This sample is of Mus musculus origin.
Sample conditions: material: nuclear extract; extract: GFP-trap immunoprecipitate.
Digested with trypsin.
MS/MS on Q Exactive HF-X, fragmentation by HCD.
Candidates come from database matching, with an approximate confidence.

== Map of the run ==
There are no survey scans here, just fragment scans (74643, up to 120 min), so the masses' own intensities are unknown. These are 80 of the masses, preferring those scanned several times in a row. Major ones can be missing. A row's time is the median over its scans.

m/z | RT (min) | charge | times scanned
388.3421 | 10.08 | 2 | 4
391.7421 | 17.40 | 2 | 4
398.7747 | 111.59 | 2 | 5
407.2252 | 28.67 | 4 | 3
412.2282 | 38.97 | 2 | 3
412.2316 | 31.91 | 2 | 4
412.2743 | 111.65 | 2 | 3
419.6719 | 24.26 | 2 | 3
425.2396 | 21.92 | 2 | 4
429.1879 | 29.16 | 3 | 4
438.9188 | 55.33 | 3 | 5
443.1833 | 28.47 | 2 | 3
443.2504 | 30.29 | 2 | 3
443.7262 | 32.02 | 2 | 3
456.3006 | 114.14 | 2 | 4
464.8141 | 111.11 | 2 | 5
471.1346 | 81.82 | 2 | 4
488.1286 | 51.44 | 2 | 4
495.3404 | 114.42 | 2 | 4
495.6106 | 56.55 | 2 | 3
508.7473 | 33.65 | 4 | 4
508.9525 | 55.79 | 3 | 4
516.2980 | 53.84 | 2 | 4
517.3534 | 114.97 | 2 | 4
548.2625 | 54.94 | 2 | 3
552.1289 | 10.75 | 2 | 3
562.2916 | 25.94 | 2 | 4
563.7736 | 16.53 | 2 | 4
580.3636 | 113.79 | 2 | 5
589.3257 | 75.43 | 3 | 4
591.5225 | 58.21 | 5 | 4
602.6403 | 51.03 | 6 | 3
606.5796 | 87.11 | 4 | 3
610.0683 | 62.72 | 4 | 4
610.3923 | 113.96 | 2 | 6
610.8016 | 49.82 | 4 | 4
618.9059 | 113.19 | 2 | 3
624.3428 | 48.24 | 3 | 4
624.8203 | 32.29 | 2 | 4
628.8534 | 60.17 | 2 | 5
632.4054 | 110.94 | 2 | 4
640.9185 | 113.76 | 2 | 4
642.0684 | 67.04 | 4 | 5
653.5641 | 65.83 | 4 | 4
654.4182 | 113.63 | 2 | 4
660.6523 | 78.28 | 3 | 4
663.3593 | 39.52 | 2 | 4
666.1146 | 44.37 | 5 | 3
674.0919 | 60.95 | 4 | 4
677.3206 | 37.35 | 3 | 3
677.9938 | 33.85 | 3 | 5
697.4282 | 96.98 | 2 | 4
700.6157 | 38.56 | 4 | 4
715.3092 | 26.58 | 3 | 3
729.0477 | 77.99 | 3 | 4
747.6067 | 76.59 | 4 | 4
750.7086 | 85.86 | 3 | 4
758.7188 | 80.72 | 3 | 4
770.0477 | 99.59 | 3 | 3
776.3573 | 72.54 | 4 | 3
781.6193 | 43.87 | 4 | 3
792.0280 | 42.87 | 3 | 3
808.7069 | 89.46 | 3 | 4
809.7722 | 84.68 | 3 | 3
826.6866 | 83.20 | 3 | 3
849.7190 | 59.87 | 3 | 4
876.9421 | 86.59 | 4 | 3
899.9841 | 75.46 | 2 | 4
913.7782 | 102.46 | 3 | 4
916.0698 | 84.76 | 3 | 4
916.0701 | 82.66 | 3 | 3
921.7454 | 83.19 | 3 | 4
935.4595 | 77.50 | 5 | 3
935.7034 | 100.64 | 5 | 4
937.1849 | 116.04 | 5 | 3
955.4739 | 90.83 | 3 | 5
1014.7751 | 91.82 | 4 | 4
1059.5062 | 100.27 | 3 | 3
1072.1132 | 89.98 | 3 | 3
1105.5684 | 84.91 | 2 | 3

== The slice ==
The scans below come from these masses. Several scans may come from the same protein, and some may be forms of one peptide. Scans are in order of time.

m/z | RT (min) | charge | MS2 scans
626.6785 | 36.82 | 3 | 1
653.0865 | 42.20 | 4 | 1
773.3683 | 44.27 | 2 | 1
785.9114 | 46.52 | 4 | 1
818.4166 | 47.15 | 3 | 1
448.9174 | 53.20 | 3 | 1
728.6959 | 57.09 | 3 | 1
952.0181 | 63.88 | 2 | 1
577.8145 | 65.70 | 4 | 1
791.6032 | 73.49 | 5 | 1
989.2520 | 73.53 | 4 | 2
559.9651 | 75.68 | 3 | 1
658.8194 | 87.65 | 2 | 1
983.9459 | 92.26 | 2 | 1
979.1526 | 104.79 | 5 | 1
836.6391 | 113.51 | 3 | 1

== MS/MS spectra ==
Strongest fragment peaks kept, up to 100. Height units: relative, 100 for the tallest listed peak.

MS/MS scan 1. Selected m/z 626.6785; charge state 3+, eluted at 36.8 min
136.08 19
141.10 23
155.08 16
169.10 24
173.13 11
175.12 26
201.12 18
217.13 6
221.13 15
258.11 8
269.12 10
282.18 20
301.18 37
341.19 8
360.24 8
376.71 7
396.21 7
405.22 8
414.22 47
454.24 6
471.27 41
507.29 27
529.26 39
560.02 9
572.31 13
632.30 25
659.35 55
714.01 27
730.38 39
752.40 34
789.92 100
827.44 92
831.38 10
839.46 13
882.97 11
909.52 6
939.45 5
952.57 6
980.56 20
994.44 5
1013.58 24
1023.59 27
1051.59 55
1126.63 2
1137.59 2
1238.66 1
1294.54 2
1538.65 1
Ion assignments: 175.12 [y(1)], 471.27 [y(4)], 572.31 [y(5)], 659.35 [y(6)], 730.38 [y(7)], 827.44 [y(8)], 414.22 [y(8)²⁺], 1137.59 [y(12)], 1238.66 [y(13)], 789.92 [y(16)²⁺], 839.46 [y(17)²⁺], 882.97 [y(18)²⁺], 201.12 [b(2)], 909.52 [b(9)], 980.56 [b(10)], 1051.59 [b(11)], 454.24 [y(4)-NH3], 405.22 [y(8)-H2O²⁺], 282.18 [b(3)-H2O], 173.13 [a(2)], 1023.59 [a(11)], 141.10 [int(PA-CO)], 169.10 [int(PA)]
Hits:
#1 LSVPSRTPAAAPASTPAQR, 99%

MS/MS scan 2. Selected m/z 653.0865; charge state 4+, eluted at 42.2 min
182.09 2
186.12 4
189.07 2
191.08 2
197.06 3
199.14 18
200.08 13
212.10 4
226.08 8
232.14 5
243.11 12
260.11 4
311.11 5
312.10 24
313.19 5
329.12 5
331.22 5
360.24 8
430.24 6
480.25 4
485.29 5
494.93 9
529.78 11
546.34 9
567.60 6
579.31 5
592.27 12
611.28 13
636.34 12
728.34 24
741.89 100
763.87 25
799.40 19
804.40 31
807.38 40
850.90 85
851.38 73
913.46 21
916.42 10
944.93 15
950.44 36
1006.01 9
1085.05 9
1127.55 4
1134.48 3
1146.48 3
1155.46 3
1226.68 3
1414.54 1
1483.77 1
Ion assignments: 331.22 [y(2)], 480.25 [y(7)²⁺], 529.78 [y(8)²⁺], 579.31 [y(9)²⁺], 636.34 [y(10)²⁺], 741.89 [y(12)²⁺], 494.93 [y(12)³⁺], 799.40 [y(13)²⁺], 913.46 [y(15)²⁺], 1006.01 [y(17)²⁺], 1085.05 [y(19)²⁺], 804.40 [y(21)³⁺], 199.14 [b(2)], 313.19 [b(3)]
Hits:
#1 VVNQGTGKDLDPNNVVIEQEERR, 99%

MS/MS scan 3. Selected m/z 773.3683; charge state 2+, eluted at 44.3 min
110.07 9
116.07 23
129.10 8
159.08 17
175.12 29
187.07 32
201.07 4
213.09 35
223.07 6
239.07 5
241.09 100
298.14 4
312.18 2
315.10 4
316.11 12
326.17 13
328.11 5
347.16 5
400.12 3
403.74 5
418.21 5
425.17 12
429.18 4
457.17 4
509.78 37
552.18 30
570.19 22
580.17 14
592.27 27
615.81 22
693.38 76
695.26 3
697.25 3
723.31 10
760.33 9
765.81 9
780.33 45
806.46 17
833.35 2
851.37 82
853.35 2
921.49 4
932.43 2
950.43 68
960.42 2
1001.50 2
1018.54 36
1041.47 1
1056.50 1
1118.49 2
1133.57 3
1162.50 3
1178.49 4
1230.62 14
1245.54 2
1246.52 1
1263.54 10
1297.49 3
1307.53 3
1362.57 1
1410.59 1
Ion assignments: 175.12 [y(1)], 312.18 [y(2)], 693.38 [y(7)], 806.46 [y(8)], 403.74 [y(8)²⁺], 921.49 [y(9)], 1018.54 [y(10)], 509.78 [y(10)²⁺], 1133.57 [y(11)], 1230.62 [y(12)], 615.81 [y(12)²⁺], 187.07 [b(2)], 316.11 [b(3)], 853.35 [b(8)], 159.08 [a(2)], 298.14 [int(AEP)], 326.17 [int(PDL)], 328.11 [int(DPD)], 425.17 [int(PDPD)], 110.07 [Imm-H]
Hits:
#1 DAEPDPDLPGGGLHR, 99%

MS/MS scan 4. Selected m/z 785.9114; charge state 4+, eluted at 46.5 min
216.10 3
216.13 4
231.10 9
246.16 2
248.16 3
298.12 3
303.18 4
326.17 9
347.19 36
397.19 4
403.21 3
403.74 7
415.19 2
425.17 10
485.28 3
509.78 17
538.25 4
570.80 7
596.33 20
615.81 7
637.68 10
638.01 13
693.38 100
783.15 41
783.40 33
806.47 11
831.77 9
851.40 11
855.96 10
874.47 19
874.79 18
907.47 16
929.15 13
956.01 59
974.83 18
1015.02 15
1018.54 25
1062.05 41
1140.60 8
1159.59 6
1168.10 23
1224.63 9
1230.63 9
Relative to scan 3, this peptide measures about 1594.89 Da heavier. The peaks in common include that scan's y(7), y(8), y(8)²⁺, y(10), y(10)²⁺, y(12) and y(12)²⁺.
Ion assignments: 596.33 [y(6)], 693.38 [y(7)], 347.19 [y(7)²⁺], 806.47 [y(8)], 403.74 [y(8)²⁺], 1018.54 [y(10)], 509.78 [y(10)²⁺], 1230.63 [y(12)], 615.81 [y(12)²⁺], 956.01 [b(17)²⁺], 637.68 [b(17)³⁺], 1062.05 [b(19)²⁺], 1168.10 [b(21)²⁺], 1224.63 [b(22)²⁺], 326.17 [int(PDL)], 425.17 [int(PDPD)], 538.25 [int(PDPDL)], 638.01 [b(17)³⁺+i]
Hits:
#1 ELRPQGLPRPKPEPDAEPDPDLPGGGLHR, 60%

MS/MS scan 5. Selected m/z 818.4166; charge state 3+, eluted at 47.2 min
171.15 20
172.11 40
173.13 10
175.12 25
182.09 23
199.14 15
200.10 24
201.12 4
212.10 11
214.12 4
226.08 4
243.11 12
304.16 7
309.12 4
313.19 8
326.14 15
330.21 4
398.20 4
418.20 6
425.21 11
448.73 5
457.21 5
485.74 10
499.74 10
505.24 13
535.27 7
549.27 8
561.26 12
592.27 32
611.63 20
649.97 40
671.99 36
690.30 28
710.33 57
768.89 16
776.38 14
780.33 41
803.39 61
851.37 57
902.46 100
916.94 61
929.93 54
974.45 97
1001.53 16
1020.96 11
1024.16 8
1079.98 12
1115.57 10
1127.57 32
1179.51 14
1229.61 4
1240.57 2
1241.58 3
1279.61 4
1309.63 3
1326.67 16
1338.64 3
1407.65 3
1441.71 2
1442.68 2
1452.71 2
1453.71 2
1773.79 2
Ion assignments: 175.12 [y(1)], 304.16 [y(2)], 561.26 [y(4)], 690.30 [y(5)], 803.39 [y(6)], 902.46 [y(7)], 1001.53 [y(8)], 1115.57 [y(9)], 1229.61 [y(10)], 1326.67 [y(11)], 199.14 [b(2)], 313.19 [b(3)], 1127.57 [b(11)], 1452.71 [b(14)], 1309.63 [y(11)-NH3], 768.89 [y(13)-H2O²⁺], 171.15 [a(2)], 326.14 [int(PNN)], 425.21 [int(PNNV)], 1453.71 [b(14)+i]
Hits:
#1 VVNQGTGKDLDPNNVVIEQEER, 99%

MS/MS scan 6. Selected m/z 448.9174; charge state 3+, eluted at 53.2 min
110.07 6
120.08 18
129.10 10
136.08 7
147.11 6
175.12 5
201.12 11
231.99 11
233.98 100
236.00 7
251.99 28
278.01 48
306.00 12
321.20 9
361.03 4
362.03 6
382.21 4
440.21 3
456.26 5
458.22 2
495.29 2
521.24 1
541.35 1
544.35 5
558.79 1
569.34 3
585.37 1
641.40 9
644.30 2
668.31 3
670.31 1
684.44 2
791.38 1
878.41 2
Ion assignments: 147.11 [y(1)], 544.35 [y(5)], 641.40 [y(6)], 321.20 [y(6)²⁺], 129.10 [y(1)-H2O], 458.22 [b(5)-H2O]
Hits:
#1 LTSSSIDPGLNIK, 90%

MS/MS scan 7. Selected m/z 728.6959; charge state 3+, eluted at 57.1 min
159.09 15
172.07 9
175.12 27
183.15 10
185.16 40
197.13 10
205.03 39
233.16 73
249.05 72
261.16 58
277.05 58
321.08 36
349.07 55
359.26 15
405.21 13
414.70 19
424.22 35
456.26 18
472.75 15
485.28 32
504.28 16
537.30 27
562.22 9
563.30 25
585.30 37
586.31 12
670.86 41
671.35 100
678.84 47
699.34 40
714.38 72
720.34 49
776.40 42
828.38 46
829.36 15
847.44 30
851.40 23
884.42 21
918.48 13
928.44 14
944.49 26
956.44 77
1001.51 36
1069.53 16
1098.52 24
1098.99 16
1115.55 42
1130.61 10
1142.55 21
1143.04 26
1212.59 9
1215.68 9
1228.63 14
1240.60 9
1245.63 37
Ion assignments: 261.16 [y(2)], 424.22 [y(3)], 537.30 [y(4)], 847.44 [y(6)], 944.49 [y(7)], 472.75 [y(7)²⁺], 1001.51 [y(8)], 1115.55 [y(9)], 1228.63 [y(10)], 456.26 [b(4)], 585.30 [b(5)], 699.34 [b(6)], 828.38 [b(7)], 414.70 [b(7)²⁺], 956.44 [b(8)], 1069.53 [b(9)], 1240.60 [b(11)], 1098.52 [y(9)-NH3], 671.35 [a(6)], 928.44 [a(8)], 1212.59 [a(11)]
Hits:
#1 GREIENEQINGPFYLYNK, 99%

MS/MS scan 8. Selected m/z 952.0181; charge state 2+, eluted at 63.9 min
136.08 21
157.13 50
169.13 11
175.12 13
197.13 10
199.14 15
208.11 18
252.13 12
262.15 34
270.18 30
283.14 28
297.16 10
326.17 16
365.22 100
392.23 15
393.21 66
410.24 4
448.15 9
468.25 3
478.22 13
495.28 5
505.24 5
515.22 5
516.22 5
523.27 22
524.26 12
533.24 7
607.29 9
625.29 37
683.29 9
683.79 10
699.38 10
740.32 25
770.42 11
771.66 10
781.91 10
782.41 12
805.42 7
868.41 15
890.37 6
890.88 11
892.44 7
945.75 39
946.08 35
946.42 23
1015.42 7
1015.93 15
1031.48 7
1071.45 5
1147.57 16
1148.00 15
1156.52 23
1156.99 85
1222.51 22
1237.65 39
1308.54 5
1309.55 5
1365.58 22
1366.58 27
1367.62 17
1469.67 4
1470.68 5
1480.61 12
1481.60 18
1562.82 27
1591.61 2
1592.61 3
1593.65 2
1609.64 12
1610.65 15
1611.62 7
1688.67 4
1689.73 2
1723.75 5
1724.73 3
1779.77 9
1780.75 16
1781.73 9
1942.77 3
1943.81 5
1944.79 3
Ion assignments: 175.12 [y(1)], 699.38 [y(6)], 770.42 [y(7)], 1237.65 [y(11)], 1562.82 [y(14)], 781.91 [y(14)²⁺], 199.14 [b(2)], 270.18 [b(3)], 782.41 [y(14)²⁺+i]
Hits:
#1 VVAAPVEPEQLAGPELQR, 90%
Probably co-isolated: QPAIMPGQSYGLEDGSCSYKDFSESR, charge 3, m/z 951.42; its peaks: 262.15 [y(2)], 297.16 [b(3)], 410.24 [b(4)], 478.22 [y(4)], 625.29 [y(5)], 740.32 [y(6)], 868.41 [y(7)], 1031.48 [y(8)], 1365.58 [y(12)], 1480.61 [y(13)], 1609.64 [y(14)]

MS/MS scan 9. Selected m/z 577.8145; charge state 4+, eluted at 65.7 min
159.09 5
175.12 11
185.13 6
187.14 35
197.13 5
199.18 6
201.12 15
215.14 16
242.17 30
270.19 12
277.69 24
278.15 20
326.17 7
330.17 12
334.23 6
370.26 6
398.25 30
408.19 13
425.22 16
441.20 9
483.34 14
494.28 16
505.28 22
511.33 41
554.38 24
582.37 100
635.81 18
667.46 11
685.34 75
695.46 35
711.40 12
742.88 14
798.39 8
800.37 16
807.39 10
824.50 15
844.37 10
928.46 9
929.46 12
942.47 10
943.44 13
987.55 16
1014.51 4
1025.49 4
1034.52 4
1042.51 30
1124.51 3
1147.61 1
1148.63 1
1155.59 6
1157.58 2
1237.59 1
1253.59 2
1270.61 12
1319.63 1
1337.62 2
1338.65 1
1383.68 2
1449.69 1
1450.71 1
Ion assignments: 278.15 [y(2)], 425.22 [y(3)], 685.34 [y(5)], 928.46 [y(7)], 1042.51 [y(8)], 1155.59 [y(9)], 1270.61 [y(10)], 635.81 [y(10)²⁺], 742.88 [y(12)²⁺], 807.39 [y(13)²⁺], 270.19 [b(2)], 398.25 [b(3)], 511.33 [b(4)], 582.37 [b(5)], 695.46 [b(6)], 824.50 [b(7)], 408.19 [y(3)-NH3], 1253.59 [y(10)-NH3], 798.39 [y(13)-H2O²⁺], 370.26 [a(3)], 483.34 [a(4)], 554.38 [a(5)], 667.46 [a(6)], 185.13 [int(LA)], 187.14 [int(TI-CO)], 197.13 [int(TI-H2O)], 215.14 [int(TI)], 330.17 [int(TID)]
Hits:
#1 LRQLALETIDINKDPYFMK, 99%

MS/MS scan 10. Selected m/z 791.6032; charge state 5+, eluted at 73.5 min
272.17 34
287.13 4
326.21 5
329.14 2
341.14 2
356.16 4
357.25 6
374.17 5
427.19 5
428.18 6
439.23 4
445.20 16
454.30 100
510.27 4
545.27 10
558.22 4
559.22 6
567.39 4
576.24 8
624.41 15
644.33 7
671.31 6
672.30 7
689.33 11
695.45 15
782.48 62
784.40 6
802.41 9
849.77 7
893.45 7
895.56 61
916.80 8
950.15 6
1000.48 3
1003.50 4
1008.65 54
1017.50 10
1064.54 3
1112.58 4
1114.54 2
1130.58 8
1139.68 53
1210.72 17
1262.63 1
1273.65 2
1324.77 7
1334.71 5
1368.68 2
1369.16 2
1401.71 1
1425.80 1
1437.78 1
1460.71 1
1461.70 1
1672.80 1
Ion assignments: 272.17 [y(2)], 545.27 [y(5)], 644.33 [y(6)], 1334.71 [y(14)], 510.27 [b(4)], 439.23 [b(8)²⁺]
Hits:
#1 FSKFPAAQAPDPNEIPKIETDHWPGPPSLAAVGTDPR, 60%
Probably co-isolated: ASTNAMLISAGLPPLK, charge 2, m/z 792.44; its peaks: 357.25 [y(3)], 374.17 [b(4)], 445.20 [b(5)], 454.30 [y(4)], 567.39 [y(5)], 576.24 [b(6)], 624.41 [y(6)], 689.33 [b(7)], 695.45 [y(7)], 782.48 [y(8)], 802.41 [b(8)], 895.56 [y(9)], 1008.65 [y(10)], 1017.50 [b(11)], 1130.58 [b(12)], 1139.68 [y(11)], 1210.72 [y(12)], 1324.77 [y(13)], 1425.80 [y(14)], 1437.78 [b(15)]

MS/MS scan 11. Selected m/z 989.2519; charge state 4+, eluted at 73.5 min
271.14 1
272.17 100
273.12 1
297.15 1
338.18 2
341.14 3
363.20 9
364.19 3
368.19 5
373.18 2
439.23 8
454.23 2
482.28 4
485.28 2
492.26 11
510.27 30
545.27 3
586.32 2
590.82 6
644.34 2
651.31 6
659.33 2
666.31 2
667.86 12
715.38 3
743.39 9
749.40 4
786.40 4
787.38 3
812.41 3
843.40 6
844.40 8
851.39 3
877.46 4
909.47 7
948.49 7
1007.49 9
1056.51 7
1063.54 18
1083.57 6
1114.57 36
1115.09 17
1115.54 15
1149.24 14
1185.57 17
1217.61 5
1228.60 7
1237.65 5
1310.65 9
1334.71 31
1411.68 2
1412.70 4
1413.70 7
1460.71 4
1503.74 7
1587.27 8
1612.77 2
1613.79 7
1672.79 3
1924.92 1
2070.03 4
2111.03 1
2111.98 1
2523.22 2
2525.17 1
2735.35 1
Ion assignments: 272.17 [y(2)], 545.27 [y(5)], 644.34 [y(6)], 715.38 [y(7)], 786.40 [y(8)], 1083.57 [y(11)], 590.82 [y(12)²⁺], 1237.65 [y(13)], 1334.71 [y(14)], 667.86 [y(14)²⁺], 1503.74 [y(28)²⁺], 363.20 [b(3)], 510.27 [b(4)], 749.40 [b(7)], 877.46 [b(8)], 439.23 [b(8)²⁺], 948.49 [b(9)], 1613.79 [b(15)], 1217.61 [b(22)²⁺], 1310.65 [b(23)²⁺], 492.26 [b(4)-H2O], 482.28 [a(4)], 271.14 [int(AAQ)], 297.15 [int(QAP)], 341.14 [int(PNE)], 368.19 [int(PAAQ)], 454.23 [int(PNEI)], 666.31 [int(PDPNEI)]
Hits:
#1 FSKFPAAQAPDPNEIPKIETDHWPGPPSLAAVGTDPR, 90%

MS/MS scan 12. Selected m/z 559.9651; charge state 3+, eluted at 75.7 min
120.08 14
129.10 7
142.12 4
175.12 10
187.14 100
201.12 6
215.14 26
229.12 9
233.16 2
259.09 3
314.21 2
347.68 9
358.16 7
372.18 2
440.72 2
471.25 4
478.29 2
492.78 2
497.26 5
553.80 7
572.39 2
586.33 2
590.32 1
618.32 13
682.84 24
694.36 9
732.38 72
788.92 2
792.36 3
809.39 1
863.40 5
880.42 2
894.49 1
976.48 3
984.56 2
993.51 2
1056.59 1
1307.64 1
Ion assignments: 175.12 [y(1)], 478.29 [y(3)], 694.36 [y(5)], 347.68 [y(5)²⁺], 809.39 [y(6)], 880.42 [y(7)], 440.72 [y(7)²⁺], 993.51 [y(8)], 497.26 [y(8)²⁺], 553.80 [y(9)²⁺], 618.32 [y(10)²⁺], 682.84 [y(11)²⁺], 732.38 [y(12)²⁺], 788.92 [y(13)²⁺], 215.14 [b(2)], 314.21 [b(3)], 792.36 [y(6)-NH3], 863.40 [y(7)-NH3], 976.48 [y(8)-NH3], 187.14 [a(2)], 201.12 [int(VE-CO)], 229.12 [int(VE)], 259.09 [int(EE)], 358.16 [int(VEE)], 372.18 [int(EEL)], 471.25 [int(IVEE)], 120.08 [Imm-F]
Hits:
#1 TIVEELLADSEFRR, 99%

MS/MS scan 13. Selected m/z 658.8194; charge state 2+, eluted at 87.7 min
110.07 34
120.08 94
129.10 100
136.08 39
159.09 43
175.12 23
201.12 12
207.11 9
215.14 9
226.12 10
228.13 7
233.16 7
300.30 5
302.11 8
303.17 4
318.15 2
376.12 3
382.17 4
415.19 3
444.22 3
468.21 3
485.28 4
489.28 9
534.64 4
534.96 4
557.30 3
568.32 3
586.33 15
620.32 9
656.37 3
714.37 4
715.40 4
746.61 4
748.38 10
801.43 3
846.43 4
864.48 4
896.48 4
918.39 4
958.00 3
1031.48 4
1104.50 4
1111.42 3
Ion assignments: no assignments
Hits: unknown

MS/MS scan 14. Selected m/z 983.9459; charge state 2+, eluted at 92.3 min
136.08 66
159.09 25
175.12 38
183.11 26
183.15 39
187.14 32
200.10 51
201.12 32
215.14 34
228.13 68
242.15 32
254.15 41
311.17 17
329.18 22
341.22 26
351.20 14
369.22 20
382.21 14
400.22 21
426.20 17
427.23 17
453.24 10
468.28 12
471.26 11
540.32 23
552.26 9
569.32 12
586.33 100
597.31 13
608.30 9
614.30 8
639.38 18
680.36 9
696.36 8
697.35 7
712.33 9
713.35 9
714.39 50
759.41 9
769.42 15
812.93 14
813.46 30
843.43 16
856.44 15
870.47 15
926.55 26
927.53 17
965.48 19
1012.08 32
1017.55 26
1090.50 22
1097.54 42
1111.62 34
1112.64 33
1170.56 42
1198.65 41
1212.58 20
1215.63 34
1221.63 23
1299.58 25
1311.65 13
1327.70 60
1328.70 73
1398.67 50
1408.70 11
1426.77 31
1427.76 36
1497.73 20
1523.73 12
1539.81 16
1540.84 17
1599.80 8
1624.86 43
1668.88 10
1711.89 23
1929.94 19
Ion assignments: no assignments
Hits: unknown

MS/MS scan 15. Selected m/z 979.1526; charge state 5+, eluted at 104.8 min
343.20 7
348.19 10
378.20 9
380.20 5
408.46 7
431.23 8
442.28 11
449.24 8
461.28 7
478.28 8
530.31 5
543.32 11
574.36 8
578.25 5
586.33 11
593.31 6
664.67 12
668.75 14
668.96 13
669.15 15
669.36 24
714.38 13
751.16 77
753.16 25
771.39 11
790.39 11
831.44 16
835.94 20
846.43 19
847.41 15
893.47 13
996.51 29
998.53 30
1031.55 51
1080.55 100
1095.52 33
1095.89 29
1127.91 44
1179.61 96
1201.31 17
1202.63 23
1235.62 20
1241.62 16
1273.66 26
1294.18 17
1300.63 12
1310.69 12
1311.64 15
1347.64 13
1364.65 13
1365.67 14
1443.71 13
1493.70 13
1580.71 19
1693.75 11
Ion assignments: no assignments
Hits: unknown

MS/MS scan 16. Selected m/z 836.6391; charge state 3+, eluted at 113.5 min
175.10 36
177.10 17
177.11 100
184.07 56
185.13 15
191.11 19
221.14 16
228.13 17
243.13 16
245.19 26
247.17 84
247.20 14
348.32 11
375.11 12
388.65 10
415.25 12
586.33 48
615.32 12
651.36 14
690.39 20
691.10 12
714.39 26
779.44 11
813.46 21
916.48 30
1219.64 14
Ion assignments: no assignments
Hits: unknown

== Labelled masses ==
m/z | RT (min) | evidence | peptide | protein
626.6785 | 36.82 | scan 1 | LSVPSRTPAAAPASTPAQR | Xrcc1
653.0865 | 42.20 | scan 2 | VVNQGTGKDLDPNNVVIEQEERR | Zcchc17
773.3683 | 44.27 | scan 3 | DAEPDPDLPGGGLHR | Znf593
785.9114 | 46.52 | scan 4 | ELRPQGLPRPKPEPDAEPDPDLPGGGLHR (uncertain) | Znf593, if the peptide is right
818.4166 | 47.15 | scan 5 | VVNQGTGKDLDPNNVVIEQEER | Zcchc17
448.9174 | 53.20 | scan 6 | LTSSSIDPGLNIK | Dnttip2
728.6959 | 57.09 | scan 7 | GREIENEQINGPFYLYNK | Bclaf3
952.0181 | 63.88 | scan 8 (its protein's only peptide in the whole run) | VVAAPVEPEQLAGPELQR | Pdf (rests on one peptide)
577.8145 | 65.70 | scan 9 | LRQLALETIDINKDPYFMK | Sf3a2
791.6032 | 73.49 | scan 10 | FSKFPAAQAPDPNEIPKIETDHWPGPPSLAAVGTDPR (uncertain) | Ablim1, if the peptide is right
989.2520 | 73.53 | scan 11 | FSKFPAAQAPDPNEIPKIETDHWPGPPSLAAVGTDPR | Ablim1
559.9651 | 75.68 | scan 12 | TIVEELLADSEFRR | Dnttip2
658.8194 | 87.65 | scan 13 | unknown | -
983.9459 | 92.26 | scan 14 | unknown | -
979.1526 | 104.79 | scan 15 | unknown | -
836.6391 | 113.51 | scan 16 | unknown | -

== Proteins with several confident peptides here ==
- Scans 2 and 5: 2 peptides of Zinc finger CCHC domain-containing protein 17 (Zcchc17, Q9ESX4). These scans cover residues 89-111 of its 241 residues.
- Scans 6 and 12: 2 peptides of Deoxynucleotidyltransferase terminal-interacting protein 2 (Dnttip2, Q8R2M2). These scans cover residues 561-573 and 715-728 of its 758 residues.